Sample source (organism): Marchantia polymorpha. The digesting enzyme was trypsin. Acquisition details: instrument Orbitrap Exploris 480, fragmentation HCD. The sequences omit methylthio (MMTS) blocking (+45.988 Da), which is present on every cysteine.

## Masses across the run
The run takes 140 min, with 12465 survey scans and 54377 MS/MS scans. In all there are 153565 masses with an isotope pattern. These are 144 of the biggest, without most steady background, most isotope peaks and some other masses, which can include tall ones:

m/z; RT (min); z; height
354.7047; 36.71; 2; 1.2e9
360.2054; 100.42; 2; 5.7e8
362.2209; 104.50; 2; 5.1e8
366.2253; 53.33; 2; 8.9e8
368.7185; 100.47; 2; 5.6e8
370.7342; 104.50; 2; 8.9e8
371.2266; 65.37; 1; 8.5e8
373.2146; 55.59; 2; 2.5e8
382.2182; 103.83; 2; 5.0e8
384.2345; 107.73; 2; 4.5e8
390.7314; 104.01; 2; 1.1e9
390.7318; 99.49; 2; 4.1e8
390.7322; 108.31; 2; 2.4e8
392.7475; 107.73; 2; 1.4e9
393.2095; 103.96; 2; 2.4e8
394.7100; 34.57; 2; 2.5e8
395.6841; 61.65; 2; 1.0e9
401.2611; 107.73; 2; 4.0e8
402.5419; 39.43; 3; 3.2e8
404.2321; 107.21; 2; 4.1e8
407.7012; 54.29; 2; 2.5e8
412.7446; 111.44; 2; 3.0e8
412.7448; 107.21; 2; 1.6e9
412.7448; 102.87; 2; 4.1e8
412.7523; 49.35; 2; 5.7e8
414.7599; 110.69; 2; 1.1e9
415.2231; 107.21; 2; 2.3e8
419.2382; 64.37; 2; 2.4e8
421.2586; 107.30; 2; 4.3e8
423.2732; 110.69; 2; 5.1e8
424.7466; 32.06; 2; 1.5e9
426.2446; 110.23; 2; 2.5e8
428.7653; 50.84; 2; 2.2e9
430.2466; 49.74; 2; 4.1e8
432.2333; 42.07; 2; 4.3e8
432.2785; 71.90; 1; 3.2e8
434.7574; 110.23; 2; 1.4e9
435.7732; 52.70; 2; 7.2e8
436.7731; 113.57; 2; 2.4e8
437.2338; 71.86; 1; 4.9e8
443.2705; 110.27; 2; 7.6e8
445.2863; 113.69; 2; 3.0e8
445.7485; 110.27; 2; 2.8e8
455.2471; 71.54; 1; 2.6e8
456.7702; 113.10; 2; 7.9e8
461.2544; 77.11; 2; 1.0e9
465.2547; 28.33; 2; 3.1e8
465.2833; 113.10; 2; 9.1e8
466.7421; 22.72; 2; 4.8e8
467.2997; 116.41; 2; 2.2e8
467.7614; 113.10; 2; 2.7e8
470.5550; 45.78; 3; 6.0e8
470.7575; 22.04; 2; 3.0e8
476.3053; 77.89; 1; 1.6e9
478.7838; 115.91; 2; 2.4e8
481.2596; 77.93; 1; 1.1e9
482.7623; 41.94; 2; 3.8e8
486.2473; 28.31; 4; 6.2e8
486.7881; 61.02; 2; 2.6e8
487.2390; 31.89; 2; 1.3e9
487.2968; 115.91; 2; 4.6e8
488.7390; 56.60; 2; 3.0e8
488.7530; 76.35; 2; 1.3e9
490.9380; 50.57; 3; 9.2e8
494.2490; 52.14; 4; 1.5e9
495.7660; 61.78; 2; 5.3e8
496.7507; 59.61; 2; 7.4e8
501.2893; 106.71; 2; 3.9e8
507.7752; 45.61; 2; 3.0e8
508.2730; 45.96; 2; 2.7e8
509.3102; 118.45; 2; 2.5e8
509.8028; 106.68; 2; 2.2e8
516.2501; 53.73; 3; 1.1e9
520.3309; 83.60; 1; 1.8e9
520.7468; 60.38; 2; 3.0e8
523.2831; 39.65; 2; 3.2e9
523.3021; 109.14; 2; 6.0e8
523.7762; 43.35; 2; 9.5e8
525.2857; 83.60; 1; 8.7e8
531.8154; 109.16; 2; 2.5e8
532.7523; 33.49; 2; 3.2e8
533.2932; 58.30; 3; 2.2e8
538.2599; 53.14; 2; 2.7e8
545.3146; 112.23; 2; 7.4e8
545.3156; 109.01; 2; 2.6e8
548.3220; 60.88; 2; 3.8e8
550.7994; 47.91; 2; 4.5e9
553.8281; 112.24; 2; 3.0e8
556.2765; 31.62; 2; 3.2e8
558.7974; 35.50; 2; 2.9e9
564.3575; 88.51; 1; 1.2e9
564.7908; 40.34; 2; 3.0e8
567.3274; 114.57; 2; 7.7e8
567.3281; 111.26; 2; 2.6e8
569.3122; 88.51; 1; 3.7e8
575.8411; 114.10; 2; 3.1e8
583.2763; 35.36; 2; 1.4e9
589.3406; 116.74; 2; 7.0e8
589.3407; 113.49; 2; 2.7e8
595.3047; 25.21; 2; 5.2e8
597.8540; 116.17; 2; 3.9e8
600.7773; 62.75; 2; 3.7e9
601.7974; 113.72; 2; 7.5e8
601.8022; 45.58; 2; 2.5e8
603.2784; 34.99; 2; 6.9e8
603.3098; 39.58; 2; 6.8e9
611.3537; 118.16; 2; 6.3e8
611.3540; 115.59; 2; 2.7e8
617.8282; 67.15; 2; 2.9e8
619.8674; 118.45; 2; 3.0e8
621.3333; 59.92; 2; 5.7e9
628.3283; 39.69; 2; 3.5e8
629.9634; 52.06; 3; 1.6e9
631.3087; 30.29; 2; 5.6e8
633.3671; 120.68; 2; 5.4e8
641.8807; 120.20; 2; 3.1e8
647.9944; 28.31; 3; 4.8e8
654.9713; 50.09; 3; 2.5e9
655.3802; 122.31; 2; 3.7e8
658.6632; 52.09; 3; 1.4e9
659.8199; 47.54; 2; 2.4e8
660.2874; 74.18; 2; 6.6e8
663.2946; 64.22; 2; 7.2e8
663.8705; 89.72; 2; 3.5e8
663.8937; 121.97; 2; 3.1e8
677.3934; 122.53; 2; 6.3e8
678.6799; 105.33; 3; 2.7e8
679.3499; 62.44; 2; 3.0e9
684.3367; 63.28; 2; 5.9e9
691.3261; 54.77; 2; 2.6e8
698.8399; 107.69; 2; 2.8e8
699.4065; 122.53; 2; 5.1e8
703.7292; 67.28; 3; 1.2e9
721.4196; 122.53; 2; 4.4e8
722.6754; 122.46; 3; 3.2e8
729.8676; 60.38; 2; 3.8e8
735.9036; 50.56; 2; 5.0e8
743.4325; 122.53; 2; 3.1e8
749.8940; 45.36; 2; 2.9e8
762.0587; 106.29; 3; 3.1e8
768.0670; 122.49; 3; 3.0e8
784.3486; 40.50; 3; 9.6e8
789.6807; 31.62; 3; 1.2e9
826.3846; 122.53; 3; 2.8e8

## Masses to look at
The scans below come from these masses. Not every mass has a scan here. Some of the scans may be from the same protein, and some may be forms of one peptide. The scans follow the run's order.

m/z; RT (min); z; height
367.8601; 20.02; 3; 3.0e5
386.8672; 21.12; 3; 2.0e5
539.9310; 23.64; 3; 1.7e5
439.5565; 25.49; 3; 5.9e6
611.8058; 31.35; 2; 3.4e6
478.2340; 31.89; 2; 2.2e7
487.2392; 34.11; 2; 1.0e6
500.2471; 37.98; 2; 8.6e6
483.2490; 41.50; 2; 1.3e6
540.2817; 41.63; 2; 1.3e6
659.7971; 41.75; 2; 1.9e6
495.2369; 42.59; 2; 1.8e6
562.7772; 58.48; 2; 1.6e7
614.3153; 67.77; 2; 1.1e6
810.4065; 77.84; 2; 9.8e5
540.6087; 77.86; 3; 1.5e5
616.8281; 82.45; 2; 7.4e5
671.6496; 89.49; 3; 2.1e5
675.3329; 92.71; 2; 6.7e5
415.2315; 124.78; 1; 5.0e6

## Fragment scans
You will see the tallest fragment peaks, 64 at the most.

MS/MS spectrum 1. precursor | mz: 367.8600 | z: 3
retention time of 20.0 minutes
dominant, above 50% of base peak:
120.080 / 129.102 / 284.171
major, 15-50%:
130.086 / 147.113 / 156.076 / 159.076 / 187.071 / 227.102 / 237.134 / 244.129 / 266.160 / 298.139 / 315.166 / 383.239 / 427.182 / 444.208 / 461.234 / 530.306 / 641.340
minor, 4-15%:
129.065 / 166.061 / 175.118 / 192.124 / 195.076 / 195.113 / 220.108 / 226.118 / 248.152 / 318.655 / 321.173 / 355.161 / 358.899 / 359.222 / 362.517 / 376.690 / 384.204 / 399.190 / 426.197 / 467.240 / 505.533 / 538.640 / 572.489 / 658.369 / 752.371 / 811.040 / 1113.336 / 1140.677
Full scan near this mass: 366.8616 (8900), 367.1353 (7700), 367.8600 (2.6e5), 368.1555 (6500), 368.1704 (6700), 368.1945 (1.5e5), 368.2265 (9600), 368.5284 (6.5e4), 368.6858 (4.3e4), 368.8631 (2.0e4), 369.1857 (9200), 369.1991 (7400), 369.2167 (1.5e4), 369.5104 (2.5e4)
Possible peptides: {"KDAEQFVHK": "confident"}
Protein: Uncharacterized protein (AXG93_3109s1020, A0A176VS93)
Interpreted peaks: 120.080: F immonium, 129.102: y1-H2O, 130.086: y1-NH3, 147.113: y1, 159.076: int. DA-CO, 187.071: int. DA, 192.124: y3++, 226.118: b2-H2O, 227.102: b2-NH3, 237.134: int. VH, 244.129: b2, 266.160: y2-H2O, 284.171: y2, 298.139: b3-NH3, 315.166: b3, 321.173: y5-NH3++, 383.239: y3, 384.204: int. FVH, 426.197: b4-H2O, 427.182: b4-NH3, 444.208: b4, 530.306: y4, 641.340: y5-NH3, 658.369: y5

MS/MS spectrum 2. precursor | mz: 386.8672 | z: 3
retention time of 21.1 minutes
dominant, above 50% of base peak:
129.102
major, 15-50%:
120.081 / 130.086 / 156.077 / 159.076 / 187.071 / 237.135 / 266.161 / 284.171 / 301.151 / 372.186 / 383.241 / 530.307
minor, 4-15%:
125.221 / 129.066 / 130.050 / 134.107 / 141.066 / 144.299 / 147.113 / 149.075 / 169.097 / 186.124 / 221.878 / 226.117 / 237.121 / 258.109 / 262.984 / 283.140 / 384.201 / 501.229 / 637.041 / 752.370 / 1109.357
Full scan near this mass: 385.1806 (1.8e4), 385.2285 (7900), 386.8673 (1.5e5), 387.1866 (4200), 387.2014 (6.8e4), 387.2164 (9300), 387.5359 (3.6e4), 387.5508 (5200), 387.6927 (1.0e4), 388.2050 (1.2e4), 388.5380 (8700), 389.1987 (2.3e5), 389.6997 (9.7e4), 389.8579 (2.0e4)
Against scan 1, the neutral mass is about 57.02 Da heavier. Recurring here: scan 1's y1, y2, y3 and y4. Moved by the same mass: scan 1's b2 to 301.151 (b3 here), b3 to 372.186 (b4 here), b4 to 501.229 (b5 here).
Possible peptides: {"GKDAEQFVHK": "confident"}
Protein: Uncharacterized protein (AXG93_3109s1020, A0A176VS93)
Interpreted peaks: 120.081: F immonium, 129.102: y1-H2O, 130.086: y1-NH3, 147.113: y1, 159.076: int. DA-CO, 169.097: b2-NH3, 186.124: b2, 187.071: int. DA, 237.135: int. VH, 258.109: int. EQ, 266.161: y2-H2O, 283.140: b3-H2O, 284.171: y2, 301.151: b3, 372.186: b4, 383.241: y3, 384.201: int. FVH, 501.229: b5, 530.307: y4

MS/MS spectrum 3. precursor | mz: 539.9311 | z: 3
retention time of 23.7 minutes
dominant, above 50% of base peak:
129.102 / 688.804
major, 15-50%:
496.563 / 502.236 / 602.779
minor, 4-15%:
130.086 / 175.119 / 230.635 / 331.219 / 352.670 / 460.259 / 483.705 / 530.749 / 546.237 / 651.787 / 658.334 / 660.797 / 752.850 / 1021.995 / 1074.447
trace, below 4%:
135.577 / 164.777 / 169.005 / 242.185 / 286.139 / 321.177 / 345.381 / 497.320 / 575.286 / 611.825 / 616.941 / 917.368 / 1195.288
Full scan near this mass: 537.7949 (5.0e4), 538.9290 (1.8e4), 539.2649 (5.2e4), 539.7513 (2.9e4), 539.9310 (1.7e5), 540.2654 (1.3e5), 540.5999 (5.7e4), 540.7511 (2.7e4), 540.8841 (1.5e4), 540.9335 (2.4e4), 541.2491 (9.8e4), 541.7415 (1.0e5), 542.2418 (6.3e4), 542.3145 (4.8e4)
Possible peptides: {"IKGDLGTNDEDERR": "confident"}
Protein: DUF1279 domain-containing protein (AXG93_4620s2150, A0A176VX69)
Interpreted peaks: 175.119: y1, 230.635: y3++, 242.185: b2, 286.139: int. GDL, 331.219: y2, 352.670: y5++, 460.259: y3, 502.236: y13+++, 546.237: y9++, 575.286: y4, 602.779: y10++, 651.787: y11-NH3++, 688.804: y12++, 752.850: y13++, 1074.447: y9-NH3

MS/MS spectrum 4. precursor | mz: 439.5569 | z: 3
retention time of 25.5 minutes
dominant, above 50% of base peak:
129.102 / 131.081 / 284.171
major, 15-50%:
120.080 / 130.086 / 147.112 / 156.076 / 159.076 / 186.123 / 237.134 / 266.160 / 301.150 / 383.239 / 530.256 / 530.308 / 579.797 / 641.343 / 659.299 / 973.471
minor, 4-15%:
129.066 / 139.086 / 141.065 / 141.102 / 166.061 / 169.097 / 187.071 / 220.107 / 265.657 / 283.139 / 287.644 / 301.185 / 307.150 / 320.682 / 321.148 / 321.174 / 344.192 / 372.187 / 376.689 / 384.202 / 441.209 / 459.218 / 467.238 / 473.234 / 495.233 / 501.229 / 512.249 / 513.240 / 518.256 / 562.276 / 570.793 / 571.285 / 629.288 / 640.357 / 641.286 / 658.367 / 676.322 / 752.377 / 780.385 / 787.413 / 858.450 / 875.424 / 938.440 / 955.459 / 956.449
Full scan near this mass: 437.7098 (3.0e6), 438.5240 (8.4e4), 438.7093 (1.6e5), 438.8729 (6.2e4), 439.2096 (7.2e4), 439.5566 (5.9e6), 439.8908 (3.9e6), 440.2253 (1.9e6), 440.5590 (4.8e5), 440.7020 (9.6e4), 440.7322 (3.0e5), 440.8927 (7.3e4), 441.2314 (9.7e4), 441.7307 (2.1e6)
Compared with scan 2, this peptide measures about 158.07 Da heavier. The peaks in common include scan 2's y1, y2, y3 and y4. Moved by the same mass: scan 2's b2 to 344.192 (b4 here), b3 to 459.218 (b5 here), b4 to 530.256 (b6 here), b5 to 659.299 (b7 here).
Possible peptides: {"GTGKDAEQFVHK": "confident"}
Protein: Uncharacterized protein (AXG93_3109s1020, A0A176VS93)
Interpreted peaks: 120.080: F immonium, 129.102: y1-H2O, 130.086: y1-NH3, 131.081: a2, 141.065: b2-H2O, 147.112: y1, 159.076: b2, 186.123: int. GK, 187.071: int. DA, 237.134: int. VH, 265.657: y4++, 266.160: y2-H2O, 284.171: y2, 301.150: int. GKD, 321.148: b7-H2O++, 321.174: y5-NH3++, 344.192: b4, 372.187: int. GKDA, 383.239: y3, 384.202: int. FVH, 441.209: b5-H2O, 459.218: b5, 512.249: b6-H2O, 530.256: b6, 530.308: y4, 570.793: y10-H2O++, 571.285: y10-NH3++, 579.797: y10++, 641.286: b7-H2O, 641.343: y5-NH3, 658.367: y5, 659.299: b7, 787.413: y6, 858.450: y7, 955.459: y8-H2O, 956.449: y8-NH3, 973.471: y8

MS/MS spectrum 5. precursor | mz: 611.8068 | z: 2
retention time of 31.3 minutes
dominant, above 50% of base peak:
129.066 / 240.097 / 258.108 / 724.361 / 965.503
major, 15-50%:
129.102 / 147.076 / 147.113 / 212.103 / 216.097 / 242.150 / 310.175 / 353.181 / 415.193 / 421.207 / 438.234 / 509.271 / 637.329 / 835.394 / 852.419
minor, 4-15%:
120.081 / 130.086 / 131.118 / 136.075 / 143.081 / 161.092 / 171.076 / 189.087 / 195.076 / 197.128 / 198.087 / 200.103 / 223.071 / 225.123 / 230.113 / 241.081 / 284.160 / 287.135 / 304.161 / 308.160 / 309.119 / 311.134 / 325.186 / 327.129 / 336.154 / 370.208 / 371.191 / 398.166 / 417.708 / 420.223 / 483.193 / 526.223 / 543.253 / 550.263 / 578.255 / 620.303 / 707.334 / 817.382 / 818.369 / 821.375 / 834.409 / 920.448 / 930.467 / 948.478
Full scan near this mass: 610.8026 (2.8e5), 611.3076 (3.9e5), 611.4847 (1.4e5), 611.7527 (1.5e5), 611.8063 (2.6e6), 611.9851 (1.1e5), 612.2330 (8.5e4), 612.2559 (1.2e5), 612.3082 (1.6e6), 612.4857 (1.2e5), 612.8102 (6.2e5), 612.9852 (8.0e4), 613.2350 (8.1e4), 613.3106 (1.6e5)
Possible peptides: {"EQLQSQAQYK": "confident"}
Protein: Uncharacterized protein (AXG93_2752s1650, A0A176VTM5)
Interpreted peaks: 129.102: y1-H2O, 130.086: y1-NH3, 136.075: Y immonium, 147.113: y1, 198.087: int. QS-H2O, 200.103: int. QA, 216.097: int. QS, 230.113: a2, 240.097: b2-H2O, 241.081: b2-NH3, 242.150: int. QL, 258.108: b2, 287.135: int. SQA, 310.175: y2, 353.181: b3-H2O, 370.208: int. QLQ, 371.191: b3, 415.193: int. QSQA, 417.708: y7-H2O++, 420.223: y3-H2O, 421.207: y3-NH3, 438.234: y3, 509.271: y4, 620.303: y5-NH3, 637.329: y5, 707.334: y6-NH3, 724.361: y6, 834.409: y7-H2O, 835.394: y7-NH3, 852.419: y7, 948.478: y8-NH3, 965.503: y8

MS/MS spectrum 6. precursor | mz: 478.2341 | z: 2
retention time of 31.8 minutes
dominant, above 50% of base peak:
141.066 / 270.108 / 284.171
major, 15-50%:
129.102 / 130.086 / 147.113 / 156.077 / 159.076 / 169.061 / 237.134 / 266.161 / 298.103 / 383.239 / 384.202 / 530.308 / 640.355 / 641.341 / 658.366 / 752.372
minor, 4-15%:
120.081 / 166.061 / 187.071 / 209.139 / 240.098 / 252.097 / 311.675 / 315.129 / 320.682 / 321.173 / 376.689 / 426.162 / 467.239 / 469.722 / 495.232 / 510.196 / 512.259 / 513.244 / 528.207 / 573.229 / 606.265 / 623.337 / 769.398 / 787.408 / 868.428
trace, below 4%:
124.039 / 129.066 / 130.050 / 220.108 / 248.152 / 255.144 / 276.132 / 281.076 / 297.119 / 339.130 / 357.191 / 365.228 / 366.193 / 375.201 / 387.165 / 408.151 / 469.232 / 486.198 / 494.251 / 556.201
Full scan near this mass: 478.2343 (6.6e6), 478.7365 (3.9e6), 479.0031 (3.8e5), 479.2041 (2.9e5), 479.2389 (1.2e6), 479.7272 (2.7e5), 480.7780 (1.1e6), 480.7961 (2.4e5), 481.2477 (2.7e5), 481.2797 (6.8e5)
Against scan 1, this peptide measures about 146.10 Da lighter. The peaks in common include that scan's y1, y2, y3, y4 and y5. Shifted by that mass: scan 1's b3 to 169.061 (b2 here), b4 to 298.103 (b3 here).
Possible peptides: {"D(-18.01)AEQFVHK": "likely", "DAE(-18.01)QFVHK": "unlikely"}
The fragments leave the site open.
Protein: Uncharacterized protein (AXG93_3109s1020, A0A176VS93)
Interpreted peaks, taking the likeliest candidate: 120.081: F immonium, 129.102: y1-H2O, 130.086: y1-NH3, 141.066: a2, 147.113: y1, 169.061: b2, 209.139: int. VH-CO, 237.134: int. VH, 266.161: y2-H2O, 270.108: a3, 276.132: int. QF, 284.171: y2, 298.103: b3, 321.173: y5-NH3++, 365.228: y3-H2O, 375.201: int. QFV, 383.239: y3, 384.202: int. FVH, 408.151: b4-H2O, 426.162: b4, 469.232: precursor-H2O++, 469.722: precursor-NH3++, 512.259: int. QFVH, 530.308: y4, 556.201: b5-NH3, 573.229: b5, 641.341: y5-NH3, 658.366: y5, 769.398: y6-H2O, 787.408: y6

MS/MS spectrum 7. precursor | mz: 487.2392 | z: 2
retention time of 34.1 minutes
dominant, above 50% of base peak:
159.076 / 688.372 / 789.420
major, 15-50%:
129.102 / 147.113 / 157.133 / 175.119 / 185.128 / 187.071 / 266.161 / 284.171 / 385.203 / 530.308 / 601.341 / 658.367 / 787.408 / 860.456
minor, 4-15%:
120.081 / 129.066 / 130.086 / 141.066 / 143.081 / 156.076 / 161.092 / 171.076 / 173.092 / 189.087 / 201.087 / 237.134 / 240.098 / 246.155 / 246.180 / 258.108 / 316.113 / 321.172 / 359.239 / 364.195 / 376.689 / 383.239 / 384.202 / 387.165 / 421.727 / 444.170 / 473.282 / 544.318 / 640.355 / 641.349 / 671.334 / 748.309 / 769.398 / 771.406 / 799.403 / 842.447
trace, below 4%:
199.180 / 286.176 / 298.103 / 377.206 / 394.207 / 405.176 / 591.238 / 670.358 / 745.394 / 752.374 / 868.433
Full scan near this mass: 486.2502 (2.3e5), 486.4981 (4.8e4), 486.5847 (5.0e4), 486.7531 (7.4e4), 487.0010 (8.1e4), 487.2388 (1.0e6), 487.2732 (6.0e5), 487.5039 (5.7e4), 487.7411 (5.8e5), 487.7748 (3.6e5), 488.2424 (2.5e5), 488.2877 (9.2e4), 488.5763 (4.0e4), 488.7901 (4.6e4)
Relative to scan 1, this peptide measures about 128.09 Da lighter. Recurring here: scan 1's y1, y2, y3, y4 and y5. Shifted by that mass: that scan's b3 to 187.071 (b2 here), b4 to 316.113 (b3 here).
Possible peptides: {"DAEQFVHK": "confident"}
Protein: Uncharacterized protein (AXG93_3109s1020, A0A176VS93)
Interpreted peaks: 120.081: F immonium, 129.102: y1-H2O, 130.086: y1-NH3, 147.113: y1, 159.076: a2, 173.092: int. AE-CO, 187.071: b2, 201.087: int. AE, 237.134: int. VH, 240.098: int. EQ-H2O, 258.108: int. EQ, 266.161: y2-H2O, 284.171: y2, 298.103: b3-H2O, 316.113: b3, 321.172: y5-NH3++, 383.239: y3, 384.202: int. FVH, 385.203: y6-H2O++, 387.165: int. EQF-H2O, 394.207: y6++, 405.176: int. EQF, 444.170: b4, 530.308: y4, 591.238: b5, 658.367: y5, 769.398: y6-H2O, 787.408: y6
Probably co-isolated: LATSGANLAR (2+, m/z 487.27): 175.119: y1, 185.128: b2, 246.155: y2, 286.176: b3, 359.239: y3, 473.282: y4, 544.318: y5, 601.341: y6, 688.372: y7, 789.420: y8, 860.456: y9

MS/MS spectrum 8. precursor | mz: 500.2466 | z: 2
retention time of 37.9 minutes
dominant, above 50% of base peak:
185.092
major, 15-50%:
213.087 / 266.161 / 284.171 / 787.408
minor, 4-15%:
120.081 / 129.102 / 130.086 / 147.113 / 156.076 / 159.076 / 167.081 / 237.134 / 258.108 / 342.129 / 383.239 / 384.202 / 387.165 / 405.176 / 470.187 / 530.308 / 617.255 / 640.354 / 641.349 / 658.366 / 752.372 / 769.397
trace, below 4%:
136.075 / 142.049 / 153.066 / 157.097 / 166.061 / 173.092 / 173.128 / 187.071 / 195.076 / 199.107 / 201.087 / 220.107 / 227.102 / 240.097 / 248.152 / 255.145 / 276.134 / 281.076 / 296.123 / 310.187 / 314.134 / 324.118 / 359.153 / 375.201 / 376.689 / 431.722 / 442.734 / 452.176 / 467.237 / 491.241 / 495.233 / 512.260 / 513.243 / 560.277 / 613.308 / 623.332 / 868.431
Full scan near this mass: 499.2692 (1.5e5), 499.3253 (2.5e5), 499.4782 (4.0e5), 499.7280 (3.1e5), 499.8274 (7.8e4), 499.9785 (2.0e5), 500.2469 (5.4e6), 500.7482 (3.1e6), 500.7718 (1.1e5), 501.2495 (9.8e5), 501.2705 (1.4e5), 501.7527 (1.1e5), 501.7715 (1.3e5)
Against scan 7, the neutral mass is about 26.01 Da heavier. Recurring here: that scan's y1, y2, y3, y4, y5 and y6. Moved by the same mass: scan 7's b2 to 213.087, b3 to 342.129, b4 to 470.187, b5 to 617.255.
Possible peptides: {"(+26.02)-DAEQFVHK": "likely"}
Protein: Uncharacterized protein (AXG93_3109s1020, A0A176VS93), if the peptide is right
Interpreted peaks: 120.081: F immonium, 129.102: y1-H2O, 130.086: y1-NH3, 142.049: b1, 147.113: y1, 173.092: int. AE-CO, 185.092: a2, 195.076: b2-H2O, 201.087: int. AE, 213.087: b2, 237.134: int. VH, 240.097: int. EQ-H2O, 258.108: int. EQ, 266.161: y2-H2O, 276.134: int. QF, 284.171: y2, 314.134: a3, 324.118: b3-H2O, 342.129: b3, 375.201: int. QFV, 383.239: y3, 384.202: int. FVH, 387.165: int. EQF-H2O, 405.176: int. EQF, 452.176: b4-H2O, 470.187: b4, 491.241: precursor-H2O++, 512.260: int. QFVH, 530.308: y4, 617.255: b5, 658.366: y5, 769.397: y6-H2O, 787.408: y6

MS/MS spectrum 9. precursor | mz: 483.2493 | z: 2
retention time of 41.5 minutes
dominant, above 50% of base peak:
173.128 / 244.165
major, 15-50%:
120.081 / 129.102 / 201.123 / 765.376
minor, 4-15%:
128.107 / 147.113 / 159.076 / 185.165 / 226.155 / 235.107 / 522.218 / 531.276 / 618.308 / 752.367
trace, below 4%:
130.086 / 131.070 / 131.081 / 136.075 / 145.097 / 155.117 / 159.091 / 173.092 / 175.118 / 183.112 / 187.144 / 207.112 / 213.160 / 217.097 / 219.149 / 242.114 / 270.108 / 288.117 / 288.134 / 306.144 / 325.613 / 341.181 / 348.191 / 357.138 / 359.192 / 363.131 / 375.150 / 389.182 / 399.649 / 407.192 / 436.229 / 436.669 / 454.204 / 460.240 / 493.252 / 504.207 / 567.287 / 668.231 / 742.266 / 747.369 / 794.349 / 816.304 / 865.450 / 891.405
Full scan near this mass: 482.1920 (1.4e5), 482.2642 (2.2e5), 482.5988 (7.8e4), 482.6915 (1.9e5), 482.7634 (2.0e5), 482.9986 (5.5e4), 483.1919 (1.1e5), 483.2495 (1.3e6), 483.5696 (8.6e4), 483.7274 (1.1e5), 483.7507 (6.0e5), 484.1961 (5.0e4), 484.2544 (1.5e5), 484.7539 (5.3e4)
Possible peptides: {"TVFSATDPK": "confident"}
Protein: Uncharacterized protein (AXG93_3109s1020, A0A176VS93)
Interpreted peaks: 120.081: F immonium, 129.102: y1-H2O, 130.086: y1-NH3, 131.081: int. SA-CO, 145.097: int. AT-CO, 147.113: y1, 159.076: int. SA, 173.092: int. AT, 173.128: a2, 183.112: b2-H2O, 201.123: b2, 207.112: int. FS-CO, 217.097: int. FS-H2O, 226.155: y2-H2O, 235.107: int. FS, 244.165: y2, 270.108: int. ATD-H2O, 288.117: int. ATD, 288.134: int. FSA-H2O, 306.144: int. FSA, 341.181: y3-H2O, 348.191: b3, 359.192: y3, 375.150: int. SATD, 407.192: int. FSAT, 460.240: y4, 531.276: y5, 618.308: y6, 747.369: y7-H2O, 765.376: y7

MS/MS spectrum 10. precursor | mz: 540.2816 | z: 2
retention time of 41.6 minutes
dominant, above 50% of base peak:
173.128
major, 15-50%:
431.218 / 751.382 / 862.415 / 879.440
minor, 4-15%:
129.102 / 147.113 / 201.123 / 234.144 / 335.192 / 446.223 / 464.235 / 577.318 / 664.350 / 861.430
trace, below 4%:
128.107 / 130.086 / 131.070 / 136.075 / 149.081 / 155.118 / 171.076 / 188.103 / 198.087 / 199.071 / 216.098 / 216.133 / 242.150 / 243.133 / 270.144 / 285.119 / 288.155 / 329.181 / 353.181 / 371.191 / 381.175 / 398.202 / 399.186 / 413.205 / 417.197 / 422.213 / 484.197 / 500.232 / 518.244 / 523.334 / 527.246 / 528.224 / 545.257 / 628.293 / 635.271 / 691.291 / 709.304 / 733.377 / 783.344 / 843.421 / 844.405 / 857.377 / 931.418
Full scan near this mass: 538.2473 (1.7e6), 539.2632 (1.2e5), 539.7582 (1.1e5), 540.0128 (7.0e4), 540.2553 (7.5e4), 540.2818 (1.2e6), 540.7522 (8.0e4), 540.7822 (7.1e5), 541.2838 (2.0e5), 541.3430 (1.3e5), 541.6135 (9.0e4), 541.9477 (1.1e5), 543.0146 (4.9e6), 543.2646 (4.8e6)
Possible peptides: {"SIQSSLETSK": "confident"}
Protein: Uncharacterized protein (AXG93_2752s1650, A0A176VTM5)
Interpreted peaks: 129.102: y1-H2O, 130.086: y1-NH3, 147.113: y1, 173.128: a2, 188.103: int. QS-CO, 198.087: int. QS-H2O, 201.123: b2, 216.098: int. QS, 216.133: y2-H2O, 234.144: y2, 242.150: int. IQ, 243.133: int. LE, 270.144: int. SSL-H2O, 288.155: int. SSL, 329.181: b3, 335.192: y3, 398.202: b4-H2O, 399.186: b4-NH3, 417.197: int. SSLE, 431.218: y8-H2O++, 446.223: y4-H2O, 464.235: y4, 577.318: y5, 664.350: y6, 733.377: y7-H2O, 751.382: y7, 861.430: y8-H2O, 862.415: y8-NH3, 879.440: y8

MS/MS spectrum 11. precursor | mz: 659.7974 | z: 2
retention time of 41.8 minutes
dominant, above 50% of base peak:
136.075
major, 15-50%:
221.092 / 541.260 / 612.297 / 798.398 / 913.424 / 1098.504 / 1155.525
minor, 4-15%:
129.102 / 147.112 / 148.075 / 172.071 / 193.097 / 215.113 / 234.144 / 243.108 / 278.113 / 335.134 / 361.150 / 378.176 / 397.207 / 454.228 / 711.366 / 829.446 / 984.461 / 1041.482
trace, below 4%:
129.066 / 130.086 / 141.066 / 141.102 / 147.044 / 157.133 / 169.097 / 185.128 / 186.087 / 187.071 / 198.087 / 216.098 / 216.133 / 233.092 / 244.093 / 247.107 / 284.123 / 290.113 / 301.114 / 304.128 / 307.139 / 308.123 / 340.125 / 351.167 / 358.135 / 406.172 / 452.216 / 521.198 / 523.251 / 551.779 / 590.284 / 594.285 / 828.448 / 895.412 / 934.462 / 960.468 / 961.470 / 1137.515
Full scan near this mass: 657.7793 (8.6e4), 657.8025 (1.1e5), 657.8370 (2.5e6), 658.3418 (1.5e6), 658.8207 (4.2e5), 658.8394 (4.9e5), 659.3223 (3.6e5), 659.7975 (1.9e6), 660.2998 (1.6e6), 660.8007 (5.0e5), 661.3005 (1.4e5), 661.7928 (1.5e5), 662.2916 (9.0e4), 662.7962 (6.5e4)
Possible peptides: {"YGGGAN(+0.98)SVASGYSK": "confident"}
Protein: Uncharacterized protein (AXG93_3109s1020, A0A176VS93)
Interpreted peaks: 129.066: int. GA, 129.102: y1-H2O, 130.086: y1-NH3, 136.075: Y immonium, 147.112: y1, 172.071: int. GGG, 186.087: int. GGA, 187.071: int. AN(+0.98), 193.097: a2, 198.087: int. ASG-H2O, 216.098: int. ASG, 216.133: y2-H2O, 221.092: b2, 234.144: y2, 243.108: int. GGGA, 244.093: int. GAN(+0.98), 278.113: b3, 290.113: int. SGY-H2O, 301.114: int. GGAN(+0.98), 307.139: a4, 308.123: int. SGY, 335.134: b4, 378.176: a5, 397.207: y3, 406.172: b5, 454.228: y4, 521.198: b6, 523.251: y5-H2O, 541.260: y5, 594.285: y6-H2O, 612.297: y6, 711.366: y7, 798.398: y8, 895.412: y9-H2O, 913.424: y9, 984.461: y10, 1041.482: y11, 1098.504: y12, 1137.515: y13-H2O, 1155.525: y13

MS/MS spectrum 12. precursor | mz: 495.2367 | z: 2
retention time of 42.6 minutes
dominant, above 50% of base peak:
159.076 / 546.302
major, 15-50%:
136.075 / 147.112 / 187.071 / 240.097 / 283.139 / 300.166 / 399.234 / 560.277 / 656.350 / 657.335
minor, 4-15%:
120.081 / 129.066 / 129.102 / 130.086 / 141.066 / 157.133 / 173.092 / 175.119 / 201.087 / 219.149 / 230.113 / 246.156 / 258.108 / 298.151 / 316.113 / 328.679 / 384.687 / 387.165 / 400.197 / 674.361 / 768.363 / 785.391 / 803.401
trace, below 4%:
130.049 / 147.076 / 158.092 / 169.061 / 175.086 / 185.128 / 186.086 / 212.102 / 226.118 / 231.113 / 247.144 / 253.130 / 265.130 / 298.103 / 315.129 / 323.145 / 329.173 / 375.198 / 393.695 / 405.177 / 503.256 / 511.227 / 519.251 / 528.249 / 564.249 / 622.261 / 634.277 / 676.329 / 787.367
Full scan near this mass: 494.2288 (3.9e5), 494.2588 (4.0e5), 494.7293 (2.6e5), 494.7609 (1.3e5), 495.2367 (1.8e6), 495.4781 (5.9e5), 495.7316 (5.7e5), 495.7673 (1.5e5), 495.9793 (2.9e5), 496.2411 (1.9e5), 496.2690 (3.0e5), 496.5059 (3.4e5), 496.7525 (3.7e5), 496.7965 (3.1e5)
Against scan 7, this peptide measures about 16.00 Da heavier. Recurring here: that scan's b2, b3 and y1. Moved by the same mass: that scan's y2 to 300.166, y3 to 399.234, y4 to 546.302, y5 to 674.361, y6 to 803.401.
Possible peptides: {"DAEQFVH(+15.99)K": "probable"}
Protein: Uncharacterized protein (AXG93_3109s1020, A0A176VS93)
Interpreted peaks: 120.081: F immonium, 129.102: y1-H2O, 130.086: y1-NH3, 147.112: y1, 159.076: a2, 169.061: b2-H2O, 173.092: int. AE-CO, 187.071: b2, 201.087: int. AE, 219.149: int. FV-CO, 230.113: int. EQ-CO, 240.097: int. EQ-H2O, 247.144: int. FV, 253.130: int. VH(+15.99), 258.108: int. EQ, 283.139: y2-NH3, 298.103: b3-H2O, 300.166: y2, 316.113: b3, 329.173: y5-NH3++, 387.165: int. EQF-H2O, 393.695: y6-NH3++, 399.234: y3, 400.197: int. FVH(+15.99), 405.177: int. EQF, 546.302: y4, 657.335: y5-NH3, 674.361: y5, 785.391: y6-H2O, 803.401: y6

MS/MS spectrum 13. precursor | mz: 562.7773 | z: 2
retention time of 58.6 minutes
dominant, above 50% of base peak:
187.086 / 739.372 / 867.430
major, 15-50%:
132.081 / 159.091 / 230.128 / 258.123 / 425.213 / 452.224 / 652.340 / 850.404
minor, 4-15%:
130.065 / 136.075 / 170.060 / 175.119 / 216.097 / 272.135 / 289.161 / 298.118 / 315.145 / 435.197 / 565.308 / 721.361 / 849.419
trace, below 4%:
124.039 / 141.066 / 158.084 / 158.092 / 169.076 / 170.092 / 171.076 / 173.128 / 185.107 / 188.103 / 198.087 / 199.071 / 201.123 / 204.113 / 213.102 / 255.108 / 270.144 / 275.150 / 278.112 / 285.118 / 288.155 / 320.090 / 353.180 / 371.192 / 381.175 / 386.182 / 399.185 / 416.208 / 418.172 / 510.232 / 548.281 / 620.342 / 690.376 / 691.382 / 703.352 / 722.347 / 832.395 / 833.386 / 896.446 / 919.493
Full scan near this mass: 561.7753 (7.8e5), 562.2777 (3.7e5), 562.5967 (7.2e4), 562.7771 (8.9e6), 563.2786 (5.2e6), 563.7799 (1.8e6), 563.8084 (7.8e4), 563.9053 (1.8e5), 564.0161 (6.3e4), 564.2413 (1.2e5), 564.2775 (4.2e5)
Possible peptides: {"AWQSSLYNR": "confident"}
Protein: Uncharacterized protein (AXG93_3109s1020, A0A176VS93)
Interpreted peaks: 136.075: Y immonium, 158.092: y1-NH3, 159.091: W immonium, 173.128: int. SL-CO, 175.119: y1, 188.103: int. QS-CO, 198.087: int. QS-H2O, 201.123: int. SL, 216.097: int. QS, 230.128: a2, 258.123: b2, 270.144: int. SSL-H2O, 272.135: y2-NH3, 278.112: int. YN, 288.155: int. SSL, 289.161: y2, 315.145: int. WQ, 386.182: b3, 425.213: y7-H2O++, 435.197: y3-NH3, 452.224: y3, 548.281: y4-NH3, 565.308: y4, 652.340: y5, 721.361: y6-H2O, 722.347: y6-NH3, 739.372: y6, 849.419: y7-H2O, 850.404: y7-NH3, 867.430: y7

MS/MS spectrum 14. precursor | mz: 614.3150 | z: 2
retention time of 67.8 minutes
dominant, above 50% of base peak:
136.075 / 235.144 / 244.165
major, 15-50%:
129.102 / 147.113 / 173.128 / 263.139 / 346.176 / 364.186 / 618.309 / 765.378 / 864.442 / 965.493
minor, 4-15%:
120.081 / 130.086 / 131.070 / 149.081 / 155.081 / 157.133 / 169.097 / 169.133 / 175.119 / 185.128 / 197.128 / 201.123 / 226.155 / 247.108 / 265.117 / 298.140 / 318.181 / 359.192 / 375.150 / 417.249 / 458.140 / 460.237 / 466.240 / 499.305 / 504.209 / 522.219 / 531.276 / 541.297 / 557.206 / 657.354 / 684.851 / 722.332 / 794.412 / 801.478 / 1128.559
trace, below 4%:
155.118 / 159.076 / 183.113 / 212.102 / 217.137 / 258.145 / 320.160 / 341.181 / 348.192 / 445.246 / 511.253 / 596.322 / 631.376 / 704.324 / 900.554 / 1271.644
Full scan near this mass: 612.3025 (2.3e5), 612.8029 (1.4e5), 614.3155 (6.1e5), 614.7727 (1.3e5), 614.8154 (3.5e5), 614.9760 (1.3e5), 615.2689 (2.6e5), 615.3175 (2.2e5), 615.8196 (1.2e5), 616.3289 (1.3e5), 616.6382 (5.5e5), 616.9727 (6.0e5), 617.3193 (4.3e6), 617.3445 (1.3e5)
Compared with scan 9, the neutral mass is about 262.13 Da heavier. Recurring here: scan 9's y1, y2, y3, y4, y5, y6 and y7.
Possible peptides: {"VYTVFSATDPK": "confident"}
Protein: Uncharacterized protein (AXG93_3109s1020, A0A176VS93)
Interpreted peaks: 120.081: F immonium, 129.102: y1-H2O, 130.086: y1-NH3, 136.075: Y immonium, 147.113: y1, 159.076: int. SA, 173.128: int. TV-CO, 183.113: int. TV-H2O, 201.123: int. TV, 226.155: y2-H2O, 235.144: a2, 244.165: y2, 247.108: int. YT-H2O, 263.139: b2, 265.117: int. YT, 341.181: y3-H2O, 346.176: b3-H2O, 348.192: int. TVF, 359.192: y3, 364.186: b3, 375.150: int. SATD, 445.246: b4-H2O, 460.237: y4, 511.253: int. YTVF, 531.276: y5, 618.309: y6, 765.378: y7, 864.442: y8, 965.493: y9, 1128.559: y10

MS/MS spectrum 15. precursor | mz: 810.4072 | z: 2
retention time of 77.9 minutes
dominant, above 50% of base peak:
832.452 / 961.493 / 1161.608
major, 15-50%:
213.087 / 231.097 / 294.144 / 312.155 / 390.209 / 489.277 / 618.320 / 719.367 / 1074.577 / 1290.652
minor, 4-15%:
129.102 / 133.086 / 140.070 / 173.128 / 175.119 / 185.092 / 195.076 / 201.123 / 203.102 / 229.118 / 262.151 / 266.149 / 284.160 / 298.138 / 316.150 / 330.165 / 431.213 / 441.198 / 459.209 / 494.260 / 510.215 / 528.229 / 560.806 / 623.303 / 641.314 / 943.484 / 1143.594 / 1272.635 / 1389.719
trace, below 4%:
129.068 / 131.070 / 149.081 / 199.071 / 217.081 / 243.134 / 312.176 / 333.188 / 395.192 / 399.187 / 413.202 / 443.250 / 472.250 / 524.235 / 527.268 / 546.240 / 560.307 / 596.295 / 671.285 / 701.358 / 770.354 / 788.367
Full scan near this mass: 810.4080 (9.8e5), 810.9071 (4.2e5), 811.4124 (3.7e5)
Possible peptides: {"ETVESIELTEVGASR": "confident"}
Protein: Uncharacterized protein (AXG93_2752s1650, A0A176VTM5)
Interpreted peaks: 173.128: int. TV-CO, 175.119: y1, 199.071: int. ES-H2O, 201.123: int. TV, 203.102: a2, 213.087: b2-H2O, 217.081: int. ES, 229.118: int. VE, 231.097: b2, 243.134: int. IE, 262.151: y2, 298.138: int. VES-H2O, 312.155: b3-H2O, 316.150: int. VES, 330.165: b3, 333.188: y3, 390.209: y4, 431.213: a4, 441.198: b4-H2O, 443.250: int. SIEL, 459.209: b4, 472.250: y5-NH3, 489.277: y5, 528.229: b5-H2O, 546.240: b5, 618.320: y6, 641.314: b6-H2O, 701.358: y7-H2O, 719.367: y7, 770.354: b7-H2O, 788.367: b7, 832.452: y8, 943.484: y9-H2O, 961.493: y9, 1074.577: y10, 1143.594: y11-H2O, 1161.608: y11, 1272.635: y12-H2O, 1290.652: y12, 1389.719: y13

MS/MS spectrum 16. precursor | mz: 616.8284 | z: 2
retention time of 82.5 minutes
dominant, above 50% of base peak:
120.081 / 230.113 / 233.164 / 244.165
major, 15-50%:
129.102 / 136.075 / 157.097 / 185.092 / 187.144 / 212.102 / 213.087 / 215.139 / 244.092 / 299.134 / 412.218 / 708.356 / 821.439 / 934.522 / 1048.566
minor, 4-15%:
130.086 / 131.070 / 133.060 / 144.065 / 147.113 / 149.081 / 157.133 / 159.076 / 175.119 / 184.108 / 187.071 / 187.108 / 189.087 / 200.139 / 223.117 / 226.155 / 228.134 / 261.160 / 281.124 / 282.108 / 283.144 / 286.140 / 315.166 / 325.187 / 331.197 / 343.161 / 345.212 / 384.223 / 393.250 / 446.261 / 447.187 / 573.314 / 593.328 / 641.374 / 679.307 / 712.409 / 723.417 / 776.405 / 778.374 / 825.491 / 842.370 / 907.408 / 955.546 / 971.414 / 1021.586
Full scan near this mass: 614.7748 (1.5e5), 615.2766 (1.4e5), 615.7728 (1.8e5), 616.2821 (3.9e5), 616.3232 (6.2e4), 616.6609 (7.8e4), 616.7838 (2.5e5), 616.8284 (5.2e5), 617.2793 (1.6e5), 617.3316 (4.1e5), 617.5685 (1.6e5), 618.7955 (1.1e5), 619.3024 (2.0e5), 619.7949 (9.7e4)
Possible peptides: {"SPNLIDFTTPK": "confident"}
Protein: Uncharacterized protein (AXG93_2752s1650, A0A176VTM5)
Interpreted peaks: 120.081: F immonium, 129.102: y1-H2O, 130.086: y1-NH3, 147.113: y1, 157.097: a2, 184.108: int. PN-CO, 185.092: b2, 200.139: int. NL-CO, 212.102: int. PN, 226.155: y2-H2O, 228.134: int. NL, 244.165: y2, 281.124: b3-H2O, 282.108: b3-NH3, 299.134: b3, 325.187: int. PNL, 345.212: y3, 384.223: a4, 412.218: b4, 446.261: y4, 573.314: y10++, 593.328: y5, 708.356: y6, 821.439: y7, 934.522: y8, 1048.566: y9

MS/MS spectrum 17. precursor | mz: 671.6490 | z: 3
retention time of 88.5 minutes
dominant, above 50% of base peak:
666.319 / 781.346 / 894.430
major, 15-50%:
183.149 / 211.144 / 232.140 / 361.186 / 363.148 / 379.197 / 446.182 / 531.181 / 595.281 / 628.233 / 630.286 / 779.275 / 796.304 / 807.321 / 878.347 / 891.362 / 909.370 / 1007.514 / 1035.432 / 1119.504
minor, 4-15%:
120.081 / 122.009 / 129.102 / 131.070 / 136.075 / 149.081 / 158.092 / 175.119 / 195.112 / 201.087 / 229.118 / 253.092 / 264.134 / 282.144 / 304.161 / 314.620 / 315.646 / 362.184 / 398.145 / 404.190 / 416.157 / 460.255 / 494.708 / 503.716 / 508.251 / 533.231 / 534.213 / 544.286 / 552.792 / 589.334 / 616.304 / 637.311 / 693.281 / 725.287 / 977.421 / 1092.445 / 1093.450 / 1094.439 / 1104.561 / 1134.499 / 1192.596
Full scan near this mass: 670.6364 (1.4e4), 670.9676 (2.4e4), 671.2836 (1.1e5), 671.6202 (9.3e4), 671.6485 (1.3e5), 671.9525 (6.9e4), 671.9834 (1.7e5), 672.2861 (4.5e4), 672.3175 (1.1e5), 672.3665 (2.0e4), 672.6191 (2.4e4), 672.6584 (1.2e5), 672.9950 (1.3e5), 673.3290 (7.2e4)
Possible peptides: {"DYHDPPPSPLIDASEFGR": "confident"}
Protein: Uncharacterized protein (AXG93_3109s1020, A0A176VS93)
Interpreted peaks: 120.081: F immonium, 136.075: Y immonium, 158.092: y1-NH3, 175.119: y1, 183.149: int. PL-CO, 195.112: int. PP, 211.144: int. PL, 229.118: int. ID, 232.140: y2, 253.092: int. HD, 264.134: int. PPS-H2O, 282.144: int. PPS, 314.620: b5++, 362.184: y3-NH3, 363.148: b6++, 379.197: int. PPPS, 398.145: b3-H2O, 416.157: b3, 446.182: b8-H2O++, 494.708: b9-H2O++, 503.716: b9++, 508.251: y4, 531.181: b4, 552.792: y10++, 589.334: int. PPPSPL, 595.281: y5, 628.233: b5, 666.319: y6, 725.287: b6, 781.346: y7, 891.362: b8-H2O, 894.430: y8, 909.370: b8, 1007.514: y9, 1104.561: y10, 1119.504: b10

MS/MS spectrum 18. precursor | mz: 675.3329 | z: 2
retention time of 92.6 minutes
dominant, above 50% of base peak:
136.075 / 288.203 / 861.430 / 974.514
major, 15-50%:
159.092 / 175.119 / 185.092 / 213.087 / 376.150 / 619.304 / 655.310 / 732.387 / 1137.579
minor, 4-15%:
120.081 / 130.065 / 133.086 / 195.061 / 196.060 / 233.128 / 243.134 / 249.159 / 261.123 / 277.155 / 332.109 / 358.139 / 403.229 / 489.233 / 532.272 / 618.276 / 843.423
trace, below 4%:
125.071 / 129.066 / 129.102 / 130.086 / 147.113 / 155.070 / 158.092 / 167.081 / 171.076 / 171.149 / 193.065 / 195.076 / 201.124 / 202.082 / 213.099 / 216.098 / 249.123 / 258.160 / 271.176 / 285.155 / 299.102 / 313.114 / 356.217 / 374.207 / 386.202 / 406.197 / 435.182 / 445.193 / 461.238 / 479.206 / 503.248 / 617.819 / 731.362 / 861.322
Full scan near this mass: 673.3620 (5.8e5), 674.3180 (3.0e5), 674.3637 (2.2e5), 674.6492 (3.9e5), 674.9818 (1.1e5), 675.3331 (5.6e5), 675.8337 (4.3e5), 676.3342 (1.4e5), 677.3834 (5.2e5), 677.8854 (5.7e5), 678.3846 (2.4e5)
Possible peptides: {"DPYLELSEDIR": "confident"}
Protein: Uncharacterized protein (AXG93_2752s1650, A0A176VTM5)
Interpreted peaks: 136.075: Y immonium, 158.092: y1-NH3, 175.119: y1, 185.092: a2, 195.076: b2-H2O, 201.124: int. LS, 213.087: b2, 233.128: int. PY-CO, 243.134: int. LE, 249.159: int. YL-CO, 261.123: int. PY, 271.176: y2-NH3, 277.155: int. YL, 288.203: y2, 332.109: int. SED, 356.217: int. LEL, 358.139: b3-H2O, 374.207: int. PYL, 376.150: b3, 386.202: y3-NH3, 403.229: y3, 406.197: int. YLE, 445.193: int. LSED, 461.238: a4, 489.233: b4, 503.248: int. PYLE, 532.272: y4, 617.819: y10++, 618.276: b5, 619.304: y5, 731.362: b6, 732.387: y6, 843.423: y7-H2O, 861.430: y7, 974.514: y8, 1137.579: y9

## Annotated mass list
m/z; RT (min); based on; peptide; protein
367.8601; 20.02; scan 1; KDAEQFVHK; Uncharacterized protein (A0A176VS93)
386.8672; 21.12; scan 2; GKDAEQFVHK; Uncharacterized protein (A0A176VS93)
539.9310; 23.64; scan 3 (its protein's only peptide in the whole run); IKGDLGTNDEDERR; DUF1279 domain-containing protein (A0A176VX69) (rests on one peptide)
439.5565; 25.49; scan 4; GTGKDAEQFVHK; Uncharacterized protein (A0A176VS93)
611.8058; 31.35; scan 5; EQLQSQAQYK; Uncharacterized protein (A0A176VTM5)
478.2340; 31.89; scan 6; D(-18.01)AEQFVHK (site uncertain); Uncharacterized protein (A0A176VS93)
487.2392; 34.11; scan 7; DAEQFVHK; Uncharacterized protein (A0A176VS93)
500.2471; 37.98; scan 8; (+26.02)-DAEQFVHK (uncertain); Uncharacterized protein (A0A176VS93), if the peptide is right
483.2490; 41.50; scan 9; TVFSATDPK; Uncharacterized protein (A0A176VS93)
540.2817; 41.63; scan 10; SIQSSLETSK; Uncharacterized protein (A0A176VTM5)
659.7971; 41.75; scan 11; YGGGAN(+0.98)SVASGYSK; Uncharacterized protein (A0A176VS93)
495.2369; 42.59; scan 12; DAEQFVH(+15.99)K; Uncharacterized protein (A0A176VS93)
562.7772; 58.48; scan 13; AWQSSLYNR; Uncharacterized protein (A0A176VS93)
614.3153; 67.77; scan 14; VYTVFSATDPK; Uncharacterized protein (A0A176VS93)
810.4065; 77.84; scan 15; ETVESIELTEVGASR; Uncharacterized protein (A0A176VTM5)
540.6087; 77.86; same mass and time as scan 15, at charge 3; ETVESIELTEVGASR; Uncharacterized protein (A0A176VTM5)
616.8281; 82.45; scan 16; SPNLIDFTTPK; Uncharacterized protein (A0A176VTM5)
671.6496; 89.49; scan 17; DYHDPPPSPLIDASEFGR; Uncharacterized protein (A0A176VS93)
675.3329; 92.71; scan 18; DPYLELSEDIR; Uncharacterized protein (A0A176VTM5)
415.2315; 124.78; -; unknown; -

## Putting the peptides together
- Scans 1, 2, 4, 6, 7, 9, 11, 12, 13, 14 and 17: 9 peptides of Uncharacterized protein (AXG93_3109s1020, A0A176VS93). These scans cover residues 5-34, 215-237 and 252-262 of its 474 residues. Scan 8 may belong here too.
- Scans 5, 10, 15, 16 and 18: 5 peptides of Uncharacterized protein (AXG93_2752s1650, A0A176VTM5). These scans cover residues 406-415, 595-609, 774-784, 1000-1009 and 1023-1033 of its 1070 residues.